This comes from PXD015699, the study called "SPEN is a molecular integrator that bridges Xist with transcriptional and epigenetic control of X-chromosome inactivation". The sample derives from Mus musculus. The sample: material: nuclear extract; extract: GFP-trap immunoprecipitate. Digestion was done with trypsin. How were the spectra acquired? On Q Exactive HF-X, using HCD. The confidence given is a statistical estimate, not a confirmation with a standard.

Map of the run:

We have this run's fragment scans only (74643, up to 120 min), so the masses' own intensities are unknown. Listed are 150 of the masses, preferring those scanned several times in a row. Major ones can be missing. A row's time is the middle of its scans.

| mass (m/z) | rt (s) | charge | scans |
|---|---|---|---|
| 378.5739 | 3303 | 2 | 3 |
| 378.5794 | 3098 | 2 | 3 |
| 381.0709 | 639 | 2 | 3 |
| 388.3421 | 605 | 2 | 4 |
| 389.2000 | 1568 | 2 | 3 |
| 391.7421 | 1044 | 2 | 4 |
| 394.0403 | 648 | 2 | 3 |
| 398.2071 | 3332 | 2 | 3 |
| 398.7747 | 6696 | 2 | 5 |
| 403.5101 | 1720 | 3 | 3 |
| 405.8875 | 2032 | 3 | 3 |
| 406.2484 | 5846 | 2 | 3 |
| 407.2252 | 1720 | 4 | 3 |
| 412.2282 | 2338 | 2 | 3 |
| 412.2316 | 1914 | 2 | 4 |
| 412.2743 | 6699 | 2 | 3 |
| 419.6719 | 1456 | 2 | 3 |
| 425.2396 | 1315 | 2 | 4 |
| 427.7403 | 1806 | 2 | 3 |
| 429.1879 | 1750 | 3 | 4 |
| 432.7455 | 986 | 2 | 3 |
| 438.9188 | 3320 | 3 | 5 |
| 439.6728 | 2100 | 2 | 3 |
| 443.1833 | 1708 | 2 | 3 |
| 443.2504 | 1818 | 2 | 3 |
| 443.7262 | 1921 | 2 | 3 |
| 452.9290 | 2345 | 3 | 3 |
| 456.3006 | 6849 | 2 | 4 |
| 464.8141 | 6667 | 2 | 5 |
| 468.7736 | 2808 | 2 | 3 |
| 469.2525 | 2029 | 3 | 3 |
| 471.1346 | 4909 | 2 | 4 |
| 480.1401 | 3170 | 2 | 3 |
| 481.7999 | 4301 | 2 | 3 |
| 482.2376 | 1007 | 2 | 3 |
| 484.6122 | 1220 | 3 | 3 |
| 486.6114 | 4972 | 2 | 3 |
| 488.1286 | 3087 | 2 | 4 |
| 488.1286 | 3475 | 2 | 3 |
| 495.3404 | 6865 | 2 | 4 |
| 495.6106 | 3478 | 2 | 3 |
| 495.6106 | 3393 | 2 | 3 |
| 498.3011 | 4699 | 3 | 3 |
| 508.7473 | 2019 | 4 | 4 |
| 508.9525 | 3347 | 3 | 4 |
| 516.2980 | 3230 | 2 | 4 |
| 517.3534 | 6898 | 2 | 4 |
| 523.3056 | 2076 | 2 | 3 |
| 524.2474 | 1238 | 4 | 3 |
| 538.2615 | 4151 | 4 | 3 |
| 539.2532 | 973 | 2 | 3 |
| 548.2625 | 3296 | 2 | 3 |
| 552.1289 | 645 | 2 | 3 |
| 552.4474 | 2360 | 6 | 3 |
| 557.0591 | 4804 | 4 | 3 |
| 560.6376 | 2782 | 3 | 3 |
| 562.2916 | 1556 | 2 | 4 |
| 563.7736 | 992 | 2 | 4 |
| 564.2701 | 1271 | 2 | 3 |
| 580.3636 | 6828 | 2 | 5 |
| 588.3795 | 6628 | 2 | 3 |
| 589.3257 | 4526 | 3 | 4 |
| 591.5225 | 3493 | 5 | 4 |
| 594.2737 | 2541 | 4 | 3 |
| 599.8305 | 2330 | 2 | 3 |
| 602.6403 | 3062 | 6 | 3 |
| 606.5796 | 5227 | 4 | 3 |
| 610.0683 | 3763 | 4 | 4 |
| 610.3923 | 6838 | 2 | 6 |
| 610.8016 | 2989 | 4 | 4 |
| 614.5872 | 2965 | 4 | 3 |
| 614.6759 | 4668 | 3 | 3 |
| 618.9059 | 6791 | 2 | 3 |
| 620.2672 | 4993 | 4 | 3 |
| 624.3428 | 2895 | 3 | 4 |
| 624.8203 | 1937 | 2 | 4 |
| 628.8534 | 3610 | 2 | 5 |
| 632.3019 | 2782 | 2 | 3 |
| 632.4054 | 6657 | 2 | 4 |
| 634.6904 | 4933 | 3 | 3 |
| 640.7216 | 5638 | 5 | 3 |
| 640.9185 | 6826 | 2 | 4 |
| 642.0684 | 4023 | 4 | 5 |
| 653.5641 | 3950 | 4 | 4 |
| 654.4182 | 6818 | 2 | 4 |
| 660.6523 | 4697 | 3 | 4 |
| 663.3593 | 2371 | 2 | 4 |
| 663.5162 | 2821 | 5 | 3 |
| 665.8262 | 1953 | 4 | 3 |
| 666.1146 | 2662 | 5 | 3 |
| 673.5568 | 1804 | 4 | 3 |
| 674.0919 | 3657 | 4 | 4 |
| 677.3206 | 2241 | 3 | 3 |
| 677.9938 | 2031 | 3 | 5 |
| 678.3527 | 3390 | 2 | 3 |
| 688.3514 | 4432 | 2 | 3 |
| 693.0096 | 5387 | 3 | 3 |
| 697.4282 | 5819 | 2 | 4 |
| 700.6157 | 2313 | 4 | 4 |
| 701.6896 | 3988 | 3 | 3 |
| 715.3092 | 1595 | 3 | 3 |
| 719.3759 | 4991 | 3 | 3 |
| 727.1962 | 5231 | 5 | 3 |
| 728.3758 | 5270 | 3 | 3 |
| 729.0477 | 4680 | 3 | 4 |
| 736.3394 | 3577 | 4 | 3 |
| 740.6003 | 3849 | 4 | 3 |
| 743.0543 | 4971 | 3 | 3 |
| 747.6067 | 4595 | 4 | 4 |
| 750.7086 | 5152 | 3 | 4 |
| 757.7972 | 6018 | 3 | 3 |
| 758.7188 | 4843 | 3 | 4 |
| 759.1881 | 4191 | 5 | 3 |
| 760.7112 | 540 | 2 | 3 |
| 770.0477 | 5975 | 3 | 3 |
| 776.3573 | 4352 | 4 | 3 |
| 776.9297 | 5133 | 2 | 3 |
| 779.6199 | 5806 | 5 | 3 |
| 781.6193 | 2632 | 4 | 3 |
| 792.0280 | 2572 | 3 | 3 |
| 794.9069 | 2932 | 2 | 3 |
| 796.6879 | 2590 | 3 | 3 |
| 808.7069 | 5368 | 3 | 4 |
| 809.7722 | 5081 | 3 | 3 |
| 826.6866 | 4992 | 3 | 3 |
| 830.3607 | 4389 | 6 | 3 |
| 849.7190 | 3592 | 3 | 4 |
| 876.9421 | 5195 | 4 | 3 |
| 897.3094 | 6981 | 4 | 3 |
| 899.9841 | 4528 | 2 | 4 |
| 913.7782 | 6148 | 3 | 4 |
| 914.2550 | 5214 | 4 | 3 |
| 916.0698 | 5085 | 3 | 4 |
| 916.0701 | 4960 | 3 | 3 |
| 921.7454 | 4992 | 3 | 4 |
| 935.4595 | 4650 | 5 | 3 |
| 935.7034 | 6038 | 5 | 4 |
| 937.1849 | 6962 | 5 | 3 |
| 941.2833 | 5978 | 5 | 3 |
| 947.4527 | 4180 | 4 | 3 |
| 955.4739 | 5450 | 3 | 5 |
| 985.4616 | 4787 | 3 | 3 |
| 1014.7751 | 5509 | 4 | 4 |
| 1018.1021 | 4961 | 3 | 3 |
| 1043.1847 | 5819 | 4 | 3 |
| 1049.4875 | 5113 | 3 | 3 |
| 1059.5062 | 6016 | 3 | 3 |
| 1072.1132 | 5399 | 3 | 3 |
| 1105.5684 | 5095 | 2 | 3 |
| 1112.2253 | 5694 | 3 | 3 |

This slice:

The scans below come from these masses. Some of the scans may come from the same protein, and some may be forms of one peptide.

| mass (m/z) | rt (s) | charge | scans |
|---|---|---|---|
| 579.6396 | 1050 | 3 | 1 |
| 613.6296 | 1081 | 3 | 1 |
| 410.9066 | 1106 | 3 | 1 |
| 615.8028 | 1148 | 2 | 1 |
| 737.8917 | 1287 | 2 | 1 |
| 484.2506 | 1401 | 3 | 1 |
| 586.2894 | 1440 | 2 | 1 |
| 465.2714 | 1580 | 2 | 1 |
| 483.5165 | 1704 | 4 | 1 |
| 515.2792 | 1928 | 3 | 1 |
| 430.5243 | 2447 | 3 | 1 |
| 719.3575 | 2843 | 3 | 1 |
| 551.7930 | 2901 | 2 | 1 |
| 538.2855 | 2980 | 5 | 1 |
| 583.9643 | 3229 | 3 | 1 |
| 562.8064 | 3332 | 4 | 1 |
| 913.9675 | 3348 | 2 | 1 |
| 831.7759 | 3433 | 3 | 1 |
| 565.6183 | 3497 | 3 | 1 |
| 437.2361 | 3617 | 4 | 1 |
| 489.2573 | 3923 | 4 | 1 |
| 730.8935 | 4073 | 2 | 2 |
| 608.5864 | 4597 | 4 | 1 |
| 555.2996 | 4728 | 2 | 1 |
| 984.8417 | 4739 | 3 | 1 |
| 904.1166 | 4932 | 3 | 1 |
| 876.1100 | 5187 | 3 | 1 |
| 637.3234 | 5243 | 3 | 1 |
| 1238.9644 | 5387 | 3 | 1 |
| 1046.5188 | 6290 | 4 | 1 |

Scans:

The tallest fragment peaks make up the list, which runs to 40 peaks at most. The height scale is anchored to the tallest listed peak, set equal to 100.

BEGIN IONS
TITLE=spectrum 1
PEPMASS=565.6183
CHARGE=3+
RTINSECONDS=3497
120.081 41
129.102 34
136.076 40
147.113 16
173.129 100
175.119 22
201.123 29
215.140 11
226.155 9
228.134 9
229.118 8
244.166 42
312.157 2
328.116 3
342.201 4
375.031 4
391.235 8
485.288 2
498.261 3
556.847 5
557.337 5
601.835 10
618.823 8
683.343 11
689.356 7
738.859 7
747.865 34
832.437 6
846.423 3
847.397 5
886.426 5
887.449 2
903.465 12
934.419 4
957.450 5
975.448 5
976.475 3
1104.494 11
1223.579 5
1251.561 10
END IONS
Putative peptide: SLEEGRDFIQEFPK
Confidence in the match: secure
From: Cytosolic Fe-S cluster assembly factor NUBP2 (Nubp2, Q9R061)
Explained peaks: [(120.081, "immonium F"), (129.102, "y1-H2O"), (147.113, "y1"), (173.129, "a2"), (201.123, "b2"), (226.155, "y2-H2O"), (244.166, "y2"), (312.157, "b3-H2O"), (391.235, "y3"), (618.823, "y10(2+)"), (683.343, "y11(2+)"), (738.859, "y12-H2O(2+)"), (747.865, "y12(2+)"), (934.419, "b8")]

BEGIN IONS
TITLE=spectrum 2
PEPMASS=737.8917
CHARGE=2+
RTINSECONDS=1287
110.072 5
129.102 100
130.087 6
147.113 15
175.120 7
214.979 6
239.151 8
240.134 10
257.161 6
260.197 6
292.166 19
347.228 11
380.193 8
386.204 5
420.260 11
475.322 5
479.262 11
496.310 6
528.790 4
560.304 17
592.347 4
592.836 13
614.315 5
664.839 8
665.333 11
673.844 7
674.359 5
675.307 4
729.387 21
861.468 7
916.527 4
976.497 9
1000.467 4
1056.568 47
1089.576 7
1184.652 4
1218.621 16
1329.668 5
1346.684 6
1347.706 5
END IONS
Putative peptide: KQELDEQEKSLK
Confidence in the match: secure
From: Structural maintenance of chromosomes flexible hinge domain-containing protein 1 (Smchd1, Q6P5D8)
Explained peaks: [(129.102, "y1-H2O"), (130.087, "y1-NH3"), (147.113, "y1"), (239.151, "b2-H2O"), (240.134, "b2-NH3"), (257.161, "b2"), (260.197, "y2"), (347.228, "y3"), (386.204, "b3"), (475.322, "y4"), (614.315, "b5"), (664.839, "b11(2+)"), (665.333, "y11-NH3(2+)"), (673.844, "y11(2+)"), (861.468, "y7"), (976.497, "y8"), (1000.467, "b8"), (1089.576, "y9"), (1218.621, "y10"), (1346.684, "y11")]

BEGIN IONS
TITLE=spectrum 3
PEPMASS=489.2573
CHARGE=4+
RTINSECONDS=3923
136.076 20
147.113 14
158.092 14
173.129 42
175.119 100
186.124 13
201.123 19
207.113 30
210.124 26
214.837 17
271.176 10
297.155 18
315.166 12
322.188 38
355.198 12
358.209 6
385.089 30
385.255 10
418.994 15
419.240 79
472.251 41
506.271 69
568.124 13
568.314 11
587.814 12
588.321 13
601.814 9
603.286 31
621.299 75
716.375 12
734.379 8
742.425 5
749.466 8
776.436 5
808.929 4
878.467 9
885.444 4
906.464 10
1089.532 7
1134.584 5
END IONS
Putative peptide: EGKPEKFSFGLLDSPFR
Confidence in the match: probable
From: Structural maintenance of chromosomes flexible hinge domain-containing protein 1 (Smchd1, Q6P5D8)
Explained peaks: [(158.092, "y1-NH3"), (175.119, "y1"), (186.124, "internal GK"), (210.124, "y3(2+)"), (297.155, "b3-H2O"), (315.166, "b3"), (322.188, "y2"), (355.198, "internal KPE"), (419.240, "y3"), (506.271, "y4"), (601.814, "b11-H2O(2+)"), (603.286, "y5-H2O"), (621.299, "y5"), (716.375, "y6-H2O"), (734.379, "y6"), (885.444, "b8-H2O"), (1089.532, "b10-H2O")]

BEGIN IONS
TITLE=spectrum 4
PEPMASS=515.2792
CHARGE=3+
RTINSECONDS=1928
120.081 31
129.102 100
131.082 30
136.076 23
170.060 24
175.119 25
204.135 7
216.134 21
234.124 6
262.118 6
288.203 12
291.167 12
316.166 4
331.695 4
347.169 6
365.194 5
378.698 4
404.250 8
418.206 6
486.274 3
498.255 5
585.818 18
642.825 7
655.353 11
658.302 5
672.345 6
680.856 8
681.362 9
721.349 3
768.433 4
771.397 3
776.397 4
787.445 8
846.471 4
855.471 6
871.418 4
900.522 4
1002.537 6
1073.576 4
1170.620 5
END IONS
Putative peptide: SASKPAFSINHLSGK
Confidence in the match: secure
From: SUN domain-containing protein 1 (Sun1, Q9D666)
Explained peaks: [(120.081, "immonium F"), (129.102, "y1-H2O"), (131.082, "a2"), (204.135, "y2"), (291.167, "y3"), (316.166, "internal PAF"), (365.194, "internal INH"), (404.250, "y4"), (585.818, "y11(2+)"), (655.353, "y6"), (768.433, "y7"), (776.397, "b8"), (855.471, "y8"), (1002.537, "y9"), (1073.576, "y10"), (1170.620, "y11")]

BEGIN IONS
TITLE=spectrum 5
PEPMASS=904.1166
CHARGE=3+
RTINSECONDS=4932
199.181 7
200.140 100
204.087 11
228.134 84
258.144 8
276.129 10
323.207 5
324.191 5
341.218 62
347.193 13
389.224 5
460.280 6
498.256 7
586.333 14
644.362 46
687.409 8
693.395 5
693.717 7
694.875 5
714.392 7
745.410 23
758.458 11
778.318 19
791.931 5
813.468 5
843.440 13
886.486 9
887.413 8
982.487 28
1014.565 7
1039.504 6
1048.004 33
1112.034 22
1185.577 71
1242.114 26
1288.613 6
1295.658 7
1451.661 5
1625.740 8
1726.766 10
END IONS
Putative peptide: NLIFQMYDEGEREINITPSLAEK
Confidence in the match: secure
From: Structural maintenance of chromosomes flexible hinge domain-containing protein 1 (Smchd1, Q6P5D8)
Explained peaks: [(200.140, "a2"), (228.134, "b2"), (258.144, "y2-H2O"), (323.207, "b3-H2O"), (324.191, "b3-NH3"), (341.218, "b3"), (347.193, "y3"), (460.280, "y4"), (498.256, "internal PSLAE"), (644.362, "y6"), (745.410, "y7"), (843.440, "y15(2+)"), (982.487, "y17(2+)"), (1048.004, "y18(2+)"), (1112.034, "y19(2+)"), (1185.577, "y20(2+)"), (1242.114, "y21(2+)"), (1625.740, "b13")]

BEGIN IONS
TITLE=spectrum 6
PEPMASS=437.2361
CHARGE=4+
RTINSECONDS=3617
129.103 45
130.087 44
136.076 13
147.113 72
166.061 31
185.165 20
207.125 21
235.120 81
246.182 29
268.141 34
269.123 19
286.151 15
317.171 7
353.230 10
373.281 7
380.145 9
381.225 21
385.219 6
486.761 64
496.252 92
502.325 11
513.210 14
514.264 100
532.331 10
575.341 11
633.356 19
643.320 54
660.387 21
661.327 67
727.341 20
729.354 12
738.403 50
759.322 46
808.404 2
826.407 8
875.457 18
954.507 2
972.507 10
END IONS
Putative peptide: ERIDFLPHYDTLVK
Confidence in the match: secure
From: Structural maintenance of chromosomes flexible hinge domain-containing protein 1 (Smchd1, Q6P5D8)
Explained peaks: [(129.103, "y1-H2O"), (130.087, "y1-NH3"), (136.076, "immonium Y"), (147.113, "y1"), (207.125, "internal PH-CO"), (235.120, "internal PH"), (246.182, "y2"), (268.141, "b2-H2O"), (269.123, "b2-NH3"), (286.151, "b2"), (380.145, "internal YDT"), (381.225, "b3-H2O"), (385.219, "internal RID"), (486.761, "y8(2+)"), (496.252, "b4-H2O"), (513.210, "internal PHYD"), (514.264, "b4"), (575.341, "y5"), (643.320, "b5-H2O"), (661.327, "b5"), (727.341, "internal PHYDTL"), (738.403, "y6"), (875.457, "y7"), (954.507, "y8-H2O"), (972.507, "y8")]

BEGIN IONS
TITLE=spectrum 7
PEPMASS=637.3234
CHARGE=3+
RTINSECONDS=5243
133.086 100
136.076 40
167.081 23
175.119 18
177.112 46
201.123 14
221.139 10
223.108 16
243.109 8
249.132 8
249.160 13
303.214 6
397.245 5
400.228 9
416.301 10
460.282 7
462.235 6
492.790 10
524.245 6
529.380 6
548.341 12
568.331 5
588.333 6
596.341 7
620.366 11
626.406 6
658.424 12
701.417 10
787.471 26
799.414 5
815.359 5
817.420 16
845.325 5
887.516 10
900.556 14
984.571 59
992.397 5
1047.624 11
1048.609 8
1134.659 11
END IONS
Putative peptide: QMESNWSFIEELLKR
Confidence in the match: secure
From: Protein MMS22-like (Mms22l, B1AUR6)
Explained peaks: [(175.119, "y1"), (303.214, "y2"), (416.301, "y3"), (529.380, "y4"), (658.424, "y5"), (787.471, "y6"), (817.420, "y13-NH3(2+)"), (845.325, "b7-H2O"), (900.556, "y7"), (992.397, "b8-H2O"), (1047.624, "y8"), (1134.659, "y9")]

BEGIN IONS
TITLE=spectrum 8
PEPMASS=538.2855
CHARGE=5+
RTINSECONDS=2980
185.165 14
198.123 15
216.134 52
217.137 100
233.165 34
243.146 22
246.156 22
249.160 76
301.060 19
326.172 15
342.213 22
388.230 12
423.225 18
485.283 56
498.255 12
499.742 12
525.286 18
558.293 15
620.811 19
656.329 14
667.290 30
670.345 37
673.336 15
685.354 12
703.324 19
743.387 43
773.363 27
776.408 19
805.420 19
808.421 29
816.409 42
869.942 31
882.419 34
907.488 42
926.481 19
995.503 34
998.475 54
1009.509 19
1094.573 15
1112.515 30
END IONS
Putative peptide: MISKPIDSKDVHELVLSKEDFEK
Confidence in the match: probable
From: Structural maintenance of chromosomes flexible hinge domain-containing protein 1 (Smchd1, Q6P5D8)
Explained peaks: [(217.137, "a2"), (326.172, "internal PID"), (423.225, "y3"), (498.255, "y8(2+)"), (558.293, "b10(2+)"), (656.329, "internal PIDSKD"), (667.290, "y5"), (673.336, "y17(3+)"), (743.387, "y19(3+)"), (882.419, "y7"), (995.503, "y8"), (1009.509, "y17(2+)"), (1094.573, "y9")]

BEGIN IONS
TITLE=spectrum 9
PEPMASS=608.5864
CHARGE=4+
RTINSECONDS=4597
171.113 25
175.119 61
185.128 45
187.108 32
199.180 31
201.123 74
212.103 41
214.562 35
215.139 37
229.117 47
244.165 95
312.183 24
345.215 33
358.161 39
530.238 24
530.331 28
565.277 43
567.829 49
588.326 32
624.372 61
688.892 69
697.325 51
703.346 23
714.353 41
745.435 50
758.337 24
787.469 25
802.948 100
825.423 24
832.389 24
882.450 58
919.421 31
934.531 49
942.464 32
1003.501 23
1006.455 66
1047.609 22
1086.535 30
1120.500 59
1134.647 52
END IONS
Putative peptide: AIGPFNNIDIEISLFEKGKTPK
Confidence in the match: secure
From: Structural maintenance of chromosomes flexible hinge domain-containing protein 1 (Smchd1, Q6P5D8)
Explained peaks: [(171.113, "internal IG"), (185.128, "b2"), (201.123, "internal IS"), (229.117, "internal ID"), (244.165, "y2"), (312.183, "y8(3+)"), (345.215, "y3"), (358.161, "internal DIE"), (530.331, "y5"), (567.829, "y10(2+)"), (624.372, "y11(2+)"), (688.892, "y12(2+)"), (697.325, "b7-NH3"), (714.353, "b7"), (745.435, "y13(2+)"), (787.469, "y7"), (802.948, "y14(2+)"), (934.531, "y8"), (942.464, "b9"), (1047.609, "y9"), (1134.647, "y10")]
Probably mixed in: MGFGFLSMTAR (2+), giving y1 175.119, y5 565.277, y7 825.423, y8 882.450, y10 1086.535

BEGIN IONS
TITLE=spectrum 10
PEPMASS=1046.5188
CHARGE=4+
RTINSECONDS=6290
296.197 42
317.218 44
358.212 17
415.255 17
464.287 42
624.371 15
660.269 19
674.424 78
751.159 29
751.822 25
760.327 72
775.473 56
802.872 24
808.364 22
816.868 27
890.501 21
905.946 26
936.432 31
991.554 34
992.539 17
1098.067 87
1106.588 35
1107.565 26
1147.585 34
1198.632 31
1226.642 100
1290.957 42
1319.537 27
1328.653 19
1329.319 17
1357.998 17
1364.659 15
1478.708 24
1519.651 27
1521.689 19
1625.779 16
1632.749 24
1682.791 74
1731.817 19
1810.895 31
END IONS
Putative peptide: LSITDNYGNHTGMDLVGTVVATIKGFNEEDTDTPLFIGK
Confidence in the match: probable
From: Structural maintenance of chromosomes flexible hinge domain-containing protein 1 (Smchd1, Q6P5D8)
Explained peaks: [(296.197, "b3-H2O"), (317.218, "y3"), (358.212, "internal PLF"), (415.255, "b4"), (464.287, "y4"), (674.424, "y6"), (751.822, "b14-NH3(2+)"), (760.327, "b14(2+)"), (775.473, "y7"), (808.364, "b15-NH3(2+)"), (816.868, "b15(2+)"), (890.501, "y8"), (905.946, "y16(2+)"), (936.432, "b18-H2O(2+)"), (991.554, "y9"), (1098.067, "y20(2+)"), (1106.588, "y10"), (1147.585, "y21(2+)"), (1226.642, "y23(2+)"), (1364.659, "y12"), (1478.708, "y13"), (1519.651, "b14"), (1625.779, "y14"), (1632.749, "b15"), (1682.791, "y15"), (1731.817, "b16"), (1810.895, "y16")]

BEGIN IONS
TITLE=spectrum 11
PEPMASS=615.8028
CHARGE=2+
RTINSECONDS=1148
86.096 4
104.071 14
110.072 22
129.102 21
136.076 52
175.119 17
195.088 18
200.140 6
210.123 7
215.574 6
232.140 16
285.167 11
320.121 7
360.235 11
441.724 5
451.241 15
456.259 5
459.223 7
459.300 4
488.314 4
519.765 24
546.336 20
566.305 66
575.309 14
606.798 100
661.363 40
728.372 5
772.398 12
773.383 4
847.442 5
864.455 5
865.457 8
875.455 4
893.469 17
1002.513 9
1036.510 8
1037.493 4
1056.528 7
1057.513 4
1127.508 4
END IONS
Putative peptide: HGPGPGPPSGGSAR
Confidence in the match: probable
From: Wilms tumor protein 1-interacting protein (Wtip, Q7TQJ8)
Explained peaks: [(110.072, "immonium H"), (175.119, "y1"), (195.088, "b2"), (441.724, "y10(2+)"), (606.798, "prec-H2O(2+)"), (728.372, "y8"), (1036.510, "y12")]

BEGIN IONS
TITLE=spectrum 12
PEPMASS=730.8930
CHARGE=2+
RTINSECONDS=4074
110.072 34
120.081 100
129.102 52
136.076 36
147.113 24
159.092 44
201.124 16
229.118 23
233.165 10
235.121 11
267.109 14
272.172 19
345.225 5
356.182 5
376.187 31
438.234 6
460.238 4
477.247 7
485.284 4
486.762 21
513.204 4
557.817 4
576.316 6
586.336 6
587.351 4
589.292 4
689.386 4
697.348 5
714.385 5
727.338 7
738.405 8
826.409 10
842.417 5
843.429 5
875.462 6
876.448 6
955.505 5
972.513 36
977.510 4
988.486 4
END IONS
Against scan 6, the neutral mass is about 285.14 Da lighter. Shared peaks include that scan's y1, y6, y7, y8 and y8(2+). Shifted by that mass: that scan's b4 to 229.118 (b2 here), b5 to 376.187 (b3 here).
Putative peptide: IDFLPHYDTLVK
Confidence in the match: secure
From: Structural maintenance of chromosomes flexible hinge domain-containing protein 1 (Smchd1, Q6P5D8)
Explained peaks: [(110.072, "immonium H"), (120.081, "immonium F"), (129.102, "y1-H2O"), (136.076, "immonium Y"), (147.113, "y1"), (201.124, "a2"), (229.118, "b2"), (235.121, "internal PH"), (376.187, "b3"), (438.234, "y7(2+)"), (486.762, "y8(2+)"), (727.338, "internal PHYDTL"), (738.405, "y6"), (875.462, "y7"), (972.513, "y8")]

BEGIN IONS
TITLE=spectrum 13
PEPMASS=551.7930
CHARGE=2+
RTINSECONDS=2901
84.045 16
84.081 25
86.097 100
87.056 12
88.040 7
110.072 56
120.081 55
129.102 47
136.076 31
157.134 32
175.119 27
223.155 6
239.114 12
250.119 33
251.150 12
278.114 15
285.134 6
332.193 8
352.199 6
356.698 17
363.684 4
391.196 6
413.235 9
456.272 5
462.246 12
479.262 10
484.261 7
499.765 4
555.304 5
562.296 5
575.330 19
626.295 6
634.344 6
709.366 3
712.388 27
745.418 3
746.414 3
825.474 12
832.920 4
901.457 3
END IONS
Putative peptide: NYLHLWTR
Confidence in the match: secure
From: Structural maintenance of chromosomes flexible hinge domain-containing protein 1 (Smchd1, Q6P5D8)
Explained peaks: [(86.097, "immonium L/I"), (87.056, "a1"), (110.072, "immonium H"), (136.076, "immonium Y"), (175.119, "y1"), (223.155, "internal LH-CO"), (250.119, "a2"), (251.150, "internal LH"), (278.114, "b2"), (356.698, "y5(2+)"), (391.196, "b3"), (462.246, "y3"), (575.330, "y4"), (712.388, "y5"), (825.474, "y6")]

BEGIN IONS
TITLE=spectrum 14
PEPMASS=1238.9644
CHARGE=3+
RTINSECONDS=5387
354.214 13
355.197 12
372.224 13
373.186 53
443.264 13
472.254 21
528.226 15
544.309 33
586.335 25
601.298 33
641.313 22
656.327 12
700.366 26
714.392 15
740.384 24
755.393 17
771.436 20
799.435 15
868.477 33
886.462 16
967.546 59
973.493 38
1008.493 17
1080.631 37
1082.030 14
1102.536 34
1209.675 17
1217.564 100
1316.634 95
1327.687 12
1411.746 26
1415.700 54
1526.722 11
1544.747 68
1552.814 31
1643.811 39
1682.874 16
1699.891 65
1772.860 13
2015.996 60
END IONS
Putative peptide: VKPDSEVLVIENGTAFPFQVEVVDESDNITAQPK
Confidence in the match: secure
From: Structural maintenance of chromosomes flexible hinge domain-containing protein 1 (Smchd1, Q6P5D8)
Explained peaks: [(354.214, "y3-H2O"), (355.197, "y3-NH3"), (372.224, "y3"), (373.186, "internal PFQ"), (443.264, "y4"), (472.254, "internal PFQV"), (528.226, "internal PDSEV"), (544.309, "y5"), (601.298, "internal PFQVE"), (641.313, "internal PDSEVL"), (656.327, "b6"), (700.366, "internal PFQVEV"), (755.393, "b7"), (771.436, "y7"), (868.477, "b8"), (886.462, "y8"), (967.546, "b9"), (973.493, "y9"), (1008.493, "y18(2+)"), (1080.631, "b10"), (1082.030, "y19(2+)"), (1102.536, "y10"), (1209.675, "b11"), (1217.564, "y11"), (1316.634, "y12"), (1415.700, "y13"), (1526.722, "y14-H2O"), (1544.747, "y14"), (1552.814, "b15"), (1643.811, "y15"), (1682.874, "b16-NH3"), (1699.891, "b16"), (2015.996, "y18")]

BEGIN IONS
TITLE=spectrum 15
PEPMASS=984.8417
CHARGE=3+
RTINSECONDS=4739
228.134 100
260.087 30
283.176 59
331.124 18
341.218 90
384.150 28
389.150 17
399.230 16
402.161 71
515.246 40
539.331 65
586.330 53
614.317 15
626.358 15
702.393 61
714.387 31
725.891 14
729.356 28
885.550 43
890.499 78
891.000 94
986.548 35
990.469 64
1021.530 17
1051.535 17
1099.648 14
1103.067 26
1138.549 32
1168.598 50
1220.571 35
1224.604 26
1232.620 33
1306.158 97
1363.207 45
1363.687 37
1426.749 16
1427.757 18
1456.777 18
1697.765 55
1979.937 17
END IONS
Putative peptide: NLIFQMYDEGEREINITPSLAEKIK at M+1
Confidence in the match: probable
From: Structural maintenance of chromosomes flexible hinge domain-containing protein 1 (Smchd1, Q6P5D8)
Explained peaks: [(228.134, "b2"), (341.218, "b3"), (885.550, "y8"), (890.499, "y16-H2O(2+)"), (891.000, "y16-NH3(2+)"), (1021.530, "y18(2+)"), (1103.067, "y19(2+)"), (1168.598, "y20(2+)"), (1232.620, "y21(2+)"), (1306.158, "y22(2+)")]

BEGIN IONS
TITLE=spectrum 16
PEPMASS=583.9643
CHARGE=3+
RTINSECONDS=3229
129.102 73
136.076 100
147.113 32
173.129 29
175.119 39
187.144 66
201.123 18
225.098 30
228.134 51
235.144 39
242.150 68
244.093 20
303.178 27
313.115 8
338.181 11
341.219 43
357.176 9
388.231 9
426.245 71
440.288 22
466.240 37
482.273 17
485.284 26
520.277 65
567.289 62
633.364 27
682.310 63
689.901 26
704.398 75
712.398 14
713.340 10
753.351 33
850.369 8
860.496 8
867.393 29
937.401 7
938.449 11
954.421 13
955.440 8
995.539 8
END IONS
Putative peptide: LQVVLNESNADTYAGR
Confidence in the match: secure
From: Structural maintenance of chromosomes flexible hinge domain-containing protein 1 (Smchd1, Q6P5D8)
Explained peaks: [(136.076, "immonium Y"), (175.119, "y1"), (228.134, "internal QV"), (242.150, "b2"), (244.093, "internal NE"), (303.178, "y3"), (341.219, "b3"), (357.176, "internal LNE"), (440.288, "b4"), (466.240, "y4"), (567.289, "y5"), (682.310, "y6"), (753.351, "y7"), (850.369, "y8-NH3"), (867.393, "y8"), (937.401, "y9-NH3"), (954.421, "y9")]

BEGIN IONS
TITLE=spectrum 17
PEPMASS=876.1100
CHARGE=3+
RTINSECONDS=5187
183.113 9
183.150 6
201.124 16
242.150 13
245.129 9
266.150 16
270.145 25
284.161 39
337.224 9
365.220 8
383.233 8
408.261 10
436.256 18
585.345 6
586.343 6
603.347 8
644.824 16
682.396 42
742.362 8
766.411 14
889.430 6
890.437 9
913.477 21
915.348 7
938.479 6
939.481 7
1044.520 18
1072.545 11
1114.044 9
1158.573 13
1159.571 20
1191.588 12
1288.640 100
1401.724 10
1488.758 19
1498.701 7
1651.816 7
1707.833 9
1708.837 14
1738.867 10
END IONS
Putative peptide: LSTVSGTLESYSLPFMFYNDVKK
Confidence in the match: secure
From: Structural maintenance of chromosomes flexible hinge domain-containing protein 1 (Smchd1, Q6P5D8)
Explained peaks: [(183.113, "b2-H2O"), (201.124, "b2"), (245.129, "internal PF"), (284.161, "b3-H2O"), (383.233, "b4-H2O"), (603.347, "y5"), (644.824, "y10(2+)"), (766.411, "y6"), (913.477, "y7"), (1044.520, "y8"), (1191.588, "y9"), (1288.640, "y10"), (1401.724, "y11"), (1488.758, "y12"), (1651.816, "y13"), (1738.867, "y14")]

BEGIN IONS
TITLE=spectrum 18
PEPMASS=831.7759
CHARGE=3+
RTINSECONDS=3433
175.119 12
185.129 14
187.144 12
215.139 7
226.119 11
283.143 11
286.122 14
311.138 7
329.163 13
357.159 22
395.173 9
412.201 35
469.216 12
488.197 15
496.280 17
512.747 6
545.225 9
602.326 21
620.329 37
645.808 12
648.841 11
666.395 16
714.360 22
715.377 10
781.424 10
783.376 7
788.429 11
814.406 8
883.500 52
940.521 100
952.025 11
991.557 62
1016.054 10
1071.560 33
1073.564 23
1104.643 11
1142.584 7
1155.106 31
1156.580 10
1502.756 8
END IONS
Putative peptide: AIYDETQGRQQVLPLDSIYRK
Confidence in the match: probable
From: Structural maintenance of chromosomes flexible hinge domain-containing protein 1 (Smchd1, Q6P5D8)
Explained peaks: [(185.129, "b2"), (496.280, "y8(2+)"), (645.808, "b11(2+)"), (666.395, "y5"), (781.424, "y6"), (991.557, "y8"), (1016.054, "y17(2+)"), (1073.564, "y18(2+)"), (1104.643, "y9"), (1155.106, "y19(2+)"), (1502.756, "b13")]

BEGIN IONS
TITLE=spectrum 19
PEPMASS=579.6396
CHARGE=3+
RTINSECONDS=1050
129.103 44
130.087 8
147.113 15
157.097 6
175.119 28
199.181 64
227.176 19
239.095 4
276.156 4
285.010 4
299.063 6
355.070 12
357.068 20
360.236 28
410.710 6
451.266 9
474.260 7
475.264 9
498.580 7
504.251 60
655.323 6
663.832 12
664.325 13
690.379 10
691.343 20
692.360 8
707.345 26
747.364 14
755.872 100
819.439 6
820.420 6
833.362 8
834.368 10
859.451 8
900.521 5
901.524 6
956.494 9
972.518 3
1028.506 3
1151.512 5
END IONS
Putative peptide: LLPSNQQHKTDDKGR
Confidence in the match: secure
From: Structural maintenance of chromosomes flexible hinge domain-containing protein 1 (Smchd1, Q6P5D8)
Explained peaks: [(175.119, "y1"), (199.181, "a2"), (227.176, "b2"), (360.236, "y3"), (475.264, "y4"), (504.251, "y13(3+)"), (655.323, "y11-NH3(2+)"), (663.832, "y11(2+)"), (691.343, "y6"), (707.345, "y12(2+)"), (747.364, "y13-NH3(2+)"), (755.872, "y13(2+)"), (819.439, "y7"), (956.494, "y8")]

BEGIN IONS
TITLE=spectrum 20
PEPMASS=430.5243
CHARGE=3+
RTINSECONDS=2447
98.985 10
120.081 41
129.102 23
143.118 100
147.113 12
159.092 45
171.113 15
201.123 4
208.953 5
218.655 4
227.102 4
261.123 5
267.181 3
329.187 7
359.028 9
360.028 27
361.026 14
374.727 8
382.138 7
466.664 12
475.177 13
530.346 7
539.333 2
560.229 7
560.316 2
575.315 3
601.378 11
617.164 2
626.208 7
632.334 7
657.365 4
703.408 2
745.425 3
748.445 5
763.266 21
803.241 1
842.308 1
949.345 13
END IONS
Putative peptide: AVGIWHCGS[Dehydrated]CM[Oxidation]K
Confidence in the match: outside chance
From: Large ribosomal subunit protein eL43 (Rpl37a, P61514), if the peptide is right
Explained peaks: [(129.102, "y1-H2O"), (143.118, "a2"), (147.113, "y1"), (159.092, "immonium W"), (171.113, "b2"), (382.138, "y7(2+)"), (466.664, "y8-NH3(2+)"), (475.177, "y8(2+)"), (560.229, "y10(2+)"), (626.208, "y6"), (763.266, "y7"), (949.345, "y8")]

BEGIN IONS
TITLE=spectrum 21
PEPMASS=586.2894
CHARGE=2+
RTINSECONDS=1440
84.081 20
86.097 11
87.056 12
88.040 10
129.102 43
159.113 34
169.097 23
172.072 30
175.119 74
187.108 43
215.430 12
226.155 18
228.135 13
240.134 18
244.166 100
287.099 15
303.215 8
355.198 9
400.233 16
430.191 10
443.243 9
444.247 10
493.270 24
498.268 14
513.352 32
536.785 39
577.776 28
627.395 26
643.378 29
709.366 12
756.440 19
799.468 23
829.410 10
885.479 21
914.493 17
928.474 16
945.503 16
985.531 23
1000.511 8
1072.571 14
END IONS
Putative peptide: NGDEENPLKR
Confidence in the match: secure
From: RNA-binding protein 5 (Rbm5, Q91YE7)
Explained peaks: [(84.081, "immonium K-NH3"), (86.097, "immonium L/I"), (87.056, "a1"), (88.040, "immonium D"), (172.072, "b2"), (175.119, "y1"), (287.099, "b3"), (303.215, "y2"), (443.243, "y7(2+)"), (513.352, "y4"), (577.776, "prec-NH3(2+)"), (627.395, "y5"), (756.440, "y6"), (885.479, "y7"), (1000.511, "y8")]

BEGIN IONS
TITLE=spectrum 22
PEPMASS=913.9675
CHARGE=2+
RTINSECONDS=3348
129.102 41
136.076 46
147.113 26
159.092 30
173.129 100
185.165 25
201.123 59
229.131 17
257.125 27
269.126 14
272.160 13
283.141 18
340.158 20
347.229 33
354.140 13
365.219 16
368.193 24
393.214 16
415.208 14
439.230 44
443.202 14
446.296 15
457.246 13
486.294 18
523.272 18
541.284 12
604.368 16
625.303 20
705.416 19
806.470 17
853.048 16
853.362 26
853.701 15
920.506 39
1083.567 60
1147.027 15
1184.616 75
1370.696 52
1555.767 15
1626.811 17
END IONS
Putative peptide: TVAGGAWTYNTTSAVTVK
Confidence in the match: secure
From: Large ribosomal subunit protein eL43 (Rpl37a, P61514)
Explained peaks: [(129.102, "y1-H2O"), (136.076, "immonium Y"), (147.113, "y1"), (159.092, "immonium W"), (173.129, "a2"), (201.123, "b2"), (257.125, "internal AGGA"), (272.160, "b3"), (347.229, "y3"), (368.193, "b5-H2O"), (439.230, "b6-H2O"), (446.296, "y4"), (457.246, "b6"), (604.368, "y6"), (625.303, "b7-H2O"), (705.416, "y7"), (806.470, "y8"), (920.506, "y9"), (1083.567, "y10"), (1184.616, "y11"), (1370.696, "y12"), (1555.767, "y15"), (1626.811, "y16")]

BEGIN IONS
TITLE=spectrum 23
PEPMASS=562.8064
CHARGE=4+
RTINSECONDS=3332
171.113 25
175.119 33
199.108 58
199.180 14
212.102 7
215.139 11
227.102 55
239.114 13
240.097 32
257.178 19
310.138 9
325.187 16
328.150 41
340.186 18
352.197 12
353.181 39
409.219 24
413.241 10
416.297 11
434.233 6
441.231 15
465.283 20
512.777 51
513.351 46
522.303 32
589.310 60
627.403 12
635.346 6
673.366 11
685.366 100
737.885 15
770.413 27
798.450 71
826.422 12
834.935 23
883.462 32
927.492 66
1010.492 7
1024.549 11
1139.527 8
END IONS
Putative peptide: QQLLPELVRNGDEENPLKR
Confidence in the match: probable
From: RNA-binding protein 5 (Rbm5, Q91YE7)
Explained peaks: [(175.119, "y1"), (239.114, "b2-H2O"), (240.097, "b2-NH3"), (257.178, "y4(2+)"), (325.187, "internal NPL"), (340.186, "internal LPE"), (352.197, "b3-H2O"), (353.181, "y9(3+)"), (416.297, "y3"), (434.233, "y7-H2O(2+)"), (465.283, "b4-H2O"), (513.351, "y4"), (589.310, "y15(3+)"), (673.366, "b12-H2O(2+)"), (737.885, "b13-H2O(2+)"), (770.413, "y13(2+)"), (826.422, "y14-NH3(2+)"), (834.935, "y14(2+)"), (883.462, "y15(2+)")]

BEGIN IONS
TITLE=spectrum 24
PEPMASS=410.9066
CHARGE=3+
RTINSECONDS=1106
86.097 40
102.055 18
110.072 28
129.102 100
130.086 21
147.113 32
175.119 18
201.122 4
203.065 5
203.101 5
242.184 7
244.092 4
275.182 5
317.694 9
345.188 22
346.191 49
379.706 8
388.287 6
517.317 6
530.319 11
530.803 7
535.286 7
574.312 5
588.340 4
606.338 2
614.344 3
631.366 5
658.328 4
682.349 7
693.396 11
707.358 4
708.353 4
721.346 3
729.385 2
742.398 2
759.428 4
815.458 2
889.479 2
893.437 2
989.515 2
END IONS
Putative peptide: KITEQNELKK
Confidence in the match: secure
From: Structural maintenance of chromosomes flexible hinge domain-containing protein 1 (Smchd1, Q6P5D8)
Explained peaks: [(86.097, "immonium L/I"), (102.055, "immonium E"), (129.102, "y1-H2O"), (130.086, "y1-NH3"), (147.113, "y1"), (242.184, "b2"), (388.287, "y3"), (614.344, "y5-NH3"), (631.366, "y5"), (742.398, "y6-NH3"), (759.428, "y6"), (989.515, "y8")]

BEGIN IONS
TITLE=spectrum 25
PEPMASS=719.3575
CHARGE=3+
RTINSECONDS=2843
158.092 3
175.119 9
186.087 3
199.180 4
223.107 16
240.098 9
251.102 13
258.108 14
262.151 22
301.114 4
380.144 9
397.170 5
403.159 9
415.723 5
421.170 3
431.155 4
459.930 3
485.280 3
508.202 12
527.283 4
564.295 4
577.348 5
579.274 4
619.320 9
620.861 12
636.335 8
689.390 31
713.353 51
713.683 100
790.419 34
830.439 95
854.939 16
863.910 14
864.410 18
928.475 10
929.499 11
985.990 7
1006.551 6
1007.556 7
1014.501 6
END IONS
Putative peptide: QGDFESDHSGYVRPLPVPR
Confidence in the match: secure
From: Structural maintenance of chromosomes flexible hinge domain-containing protein 1 (Smchd1, Q6P5D8)
Explained peaks: [(158.092, "a2"), (175.119, "y1"), (186.087, "b2"), (301.114, "b3"), (431.155, "b4-NH3"), (577.348, "y10(2+)"), (619.320, "y16(3+)"), (620.861, "y11(2+)"), (689.390, "y12(2+)"), (713.353, "prec-H2O(3+)"), (713.683, "prec-NH3(3+)"), (790.419, "y14(2+)"), (854.939, "y15(2+)"), (928.475, "y16(2+)"), (985.990, "y17(2+)"), (1014.501, "y18(2+)")]

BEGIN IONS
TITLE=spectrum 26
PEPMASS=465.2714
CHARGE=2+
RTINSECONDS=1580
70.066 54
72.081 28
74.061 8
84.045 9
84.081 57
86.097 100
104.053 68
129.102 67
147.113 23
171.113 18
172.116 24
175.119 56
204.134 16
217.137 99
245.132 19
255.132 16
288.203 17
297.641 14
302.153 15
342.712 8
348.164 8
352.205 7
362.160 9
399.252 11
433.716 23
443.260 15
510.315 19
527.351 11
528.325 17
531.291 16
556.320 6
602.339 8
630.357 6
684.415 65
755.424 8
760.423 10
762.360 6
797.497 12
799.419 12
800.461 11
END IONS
Putative peptide: LGMTPVRR
Confidence in the match: secure
From: Structural maintenance of chromosomes flexible hinge domain-containing protein 1 (Smchd1, Q6P5D8)
Explained peaks: [(70.066, "immonium P"), (72.081, "immonium V"), (74.061, "immonium T"), (86.097, "immonium L/I"), (104.053, "immonium M"), (171.113, "b2"), (175.119, "y1"), (302.153, "b3"), (510.315, "y4-NH3"), (755.424, "b7"), (799.419, "y7-NH3")]

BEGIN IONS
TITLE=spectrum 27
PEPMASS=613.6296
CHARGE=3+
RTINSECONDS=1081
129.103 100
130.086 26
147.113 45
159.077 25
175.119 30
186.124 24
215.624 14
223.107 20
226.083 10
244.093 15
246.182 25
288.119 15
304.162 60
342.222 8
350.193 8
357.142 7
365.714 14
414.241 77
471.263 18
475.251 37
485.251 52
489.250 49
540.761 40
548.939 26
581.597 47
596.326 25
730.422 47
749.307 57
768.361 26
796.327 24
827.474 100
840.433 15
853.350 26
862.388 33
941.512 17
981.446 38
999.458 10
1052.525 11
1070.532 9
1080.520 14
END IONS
Putative peptide: NRKPADSAHITNDDER
Confidence in the match: probable
From: Structural maintenance of chromosomes flexible hinge domain-containing protein 1 (Smchd1, Q6P5D8)
Explained peaks: [(175.119, "y1"), (304.162, "y2"), (489.250, "b9(2+)"), (749.307, "y6"), (768.361, "b14(2+)"), (840.433, "b8"), (862.388, "y7"), (981.446, "y8-H2O"), (999.458, "y8")]

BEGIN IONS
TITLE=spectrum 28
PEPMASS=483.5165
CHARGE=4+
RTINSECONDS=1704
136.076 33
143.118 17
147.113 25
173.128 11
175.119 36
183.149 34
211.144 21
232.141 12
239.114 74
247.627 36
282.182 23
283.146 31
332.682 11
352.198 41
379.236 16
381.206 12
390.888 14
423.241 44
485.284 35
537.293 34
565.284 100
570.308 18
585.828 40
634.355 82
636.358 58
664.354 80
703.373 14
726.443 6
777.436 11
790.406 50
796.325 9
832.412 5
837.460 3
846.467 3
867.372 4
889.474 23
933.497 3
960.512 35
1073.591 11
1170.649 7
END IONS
Putative peptide: RHEAAVPPLAVSSSRPEK
Confidence in the match: secure
From: Zinc finger CCCH domain-containing protein 14 (Zc3h14, Q8BJ05)
Explained peaks: [(147.113, "y1"), (183.149, "internal PL-CO"), (211.144, "internal PL"), (239.114, "b4-NH3(2+)"), (247.627, "b4(2+)"), (282.182, "internal PLA"), (283.146, "b5(2+)"), (332.682, "b6(2+)"), (379.236, "internal PPLA"), (381.206, "b7(2+)"), (390.888, "y11(3+)"), (423.241, "y12(3+)"), (537.293, "a5"), (565.284, "b5"), (585.828, "y11(2+)"), (634.355, "y12(2+)"), (636.358, "a6"), (664.354, "b6"), (703.373, "y6"), (790.406, "y7"), (889.474, "y8"), (960.512, "y9"), (1073.591, "y10"), (1170.649, "y11")]

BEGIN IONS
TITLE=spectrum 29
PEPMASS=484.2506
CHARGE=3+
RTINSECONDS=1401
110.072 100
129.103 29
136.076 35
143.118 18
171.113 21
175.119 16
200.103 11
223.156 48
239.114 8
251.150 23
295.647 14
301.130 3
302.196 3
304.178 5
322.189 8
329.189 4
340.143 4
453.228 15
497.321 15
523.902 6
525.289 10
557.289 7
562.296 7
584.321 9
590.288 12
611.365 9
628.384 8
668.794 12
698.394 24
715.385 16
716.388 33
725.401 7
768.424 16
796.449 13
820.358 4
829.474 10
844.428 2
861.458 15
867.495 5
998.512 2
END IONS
Putative peptide: HIAMHYSNPRPK
Confidence in the match: secure
From: RNA-binding protein 5 (Rbm5, Q91YE7)
Explained peaks: [(110.072, "immonium H"), (129.103, "y1-H2O"), (136.076, "immonium Y"), (223.156, "a2"), (251.150, "b2"), (295.647, "b5(2+)"), (301.130, "internal HY"), (304.178, "b3-H2O"), (322.189, "b3"), (340.143, "internal AMH"), (453.228, "b4"), (497.321, "y4"), (562.296, "a5"), (590.288, "b5"), (611.365, "y5"), (698.394, "y6"), (844.428, "y7-NH3"), (861.458, "y7"), (998.512, "y8")]

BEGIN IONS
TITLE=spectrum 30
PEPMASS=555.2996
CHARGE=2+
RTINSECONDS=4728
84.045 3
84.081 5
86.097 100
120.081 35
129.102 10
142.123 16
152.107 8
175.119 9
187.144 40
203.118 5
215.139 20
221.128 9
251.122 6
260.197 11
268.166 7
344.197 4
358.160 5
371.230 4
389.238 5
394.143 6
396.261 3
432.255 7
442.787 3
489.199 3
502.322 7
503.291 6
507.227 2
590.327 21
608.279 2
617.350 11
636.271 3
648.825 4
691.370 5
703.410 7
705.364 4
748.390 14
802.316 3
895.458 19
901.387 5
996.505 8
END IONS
Putative peptide: LTFMDLELK
Confidence in the match: secure
From: Structural maintenance of chromosomes flexible hinge domain-containing protein 1 (Smchd1, Q6P5D8)
Explained peaks: [(84.045, "immonium E-H2O"), (84.081, "immonium K-NH3"), (86.097, "immonium L/I"), (120.081, "immonium F"), (129.102, "y1-H2O"), (187.144, "a2"), (215.139, "b2"), (260.197, "y2"), (344.197, "b3-H2O"), (358.160, "internal DLE"), (371.230, "y3-H2O"), (389.238, "y3"), (394.143, "internal FMD"), (489.199, "internal MDLE"), (502.322, "y4"), (507.227, "internal FMDL"), (608.279, "b5"), (617.350, "y5"), (748.390, "y6"), (895.458, "y7"), (996.505, "y8")]

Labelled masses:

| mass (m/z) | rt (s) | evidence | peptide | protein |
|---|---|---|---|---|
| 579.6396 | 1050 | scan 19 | LLPSNQQHKTDDKGR | Smchd1 |
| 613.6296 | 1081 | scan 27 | NRKPADSAHITNDDER | Smchd1 |
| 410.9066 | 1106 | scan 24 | KITEQNELKK | Smchd1 |
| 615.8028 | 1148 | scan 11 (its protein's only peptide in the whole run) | HGPGPGPPSGGSAR | Wtip (rests on one peptide) |
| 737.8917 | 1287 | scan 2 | KQELDEQEKSLK | Smchd1 |
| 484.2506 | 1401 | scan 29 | HIAMHYSNPRPK | Rbm5 |
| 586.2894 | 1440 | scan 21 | NGDEENPLKR | Rbm5 |
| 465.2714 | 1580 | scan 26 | LGMTPVRR | Smchd1 |
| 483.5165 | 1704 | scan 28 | RHEAAVPPLAVSSSRPEK | Zc3h14 |
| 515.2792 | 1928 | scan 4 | SASKPAFSINHLSGK | Sun1 |
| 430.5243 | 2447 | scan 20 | AVGIWHCGS[Dehydrated]CM[Oxidation]K (only a guess) | Rpl37a, if the peptide is right |
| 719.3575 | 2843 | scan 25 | QGDFESDHSGYVRPLPVPR | Smchd1 |
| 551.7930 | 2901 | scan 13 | NYLHLWTR | Smchd1 |
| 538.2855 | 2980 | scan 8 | MISKPIDSKDVHELVLSKEDFEK | Smchd1 |
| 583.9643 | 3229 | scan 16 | LQVVLNESNADTYAGR | Smchd1 |
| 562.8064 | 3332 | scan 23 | QQLLPELVRNGDEENPLKR | Rbm5 |
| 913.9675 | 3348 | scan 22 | TVAGGAWTYNTTSAVTVK | Rpl37a |
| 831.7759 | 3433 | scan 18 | AIYDETQGRQQVLPLDSIYRK | Smchd1 |
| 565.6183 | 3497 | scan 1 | SLEEGRDFIQEFPK | Nubp2 |
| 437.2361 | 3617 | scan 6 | ERIDFLPHYDTLVK | Smchd1 |
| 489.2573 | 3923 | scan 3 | EGKPEKFSFGLLDSPFR | Smchd1 |
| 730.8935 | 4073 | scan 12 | IDFLPHYDTLVK | Smchd1 |
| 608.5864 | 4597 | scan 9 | AIGPFNNIDIEISLFEKGKTPK | Smchd1 |
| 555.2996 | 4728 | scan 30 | LTFMDLELK | Smchd1 |
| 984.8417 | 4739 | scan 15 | NLIFQMYDEGEREINITPSLAEKIK at M+1 | Smchd1 |
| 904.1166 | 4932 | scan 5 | NLIFQMYDEGEREINITPSLAEK | Smchd1 |
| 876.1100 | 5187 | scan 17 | LSTVSGTLESYSLPFMFYNDVKK | Smchd1 |
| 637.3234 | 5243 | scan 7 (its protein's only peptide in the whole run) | QMESNWSFIEELLKR | Mms22l (rests on one peptide) |
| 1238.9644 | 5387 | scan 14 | VKPDSEVLVIENGTAFPFQVEVVDESDNITAQPK | Smchd1 |
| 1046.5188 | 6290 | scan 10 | LSITDNYGNHTGMDLVGTVVATIKGFNEEDTDTPLFIGK | Smchd1 |

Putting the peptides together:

- Scans 2, 3, 5, 6, 8, 9, 10, 12, 13, 14, 15, 16, 17, 18, 19, 24, 25, 26, 27 and 30: 20 peptides of Structural maintenance of chromosomes flexible hinge domain-containing protein 1 (Smchd1, Q6P5D8). These scans cover residues 113-126, 208-226, 252-274, 289-304, 337-344, 367-388, 526-534, 792-807, 820-836, 932-965, 1069-1093, 1311-1325, 1520-1558, 1598-1620, 1696-1705, 1763-1783, 1943-1954 and 1960-1967 of its 2007 residues.
- Scans 21, 23 and 29: 3 peptides of RNA-binding protein 5 (Rbm5, Q91YE7). These scans cover residues 170-181 and 596-614 of its 815 residues.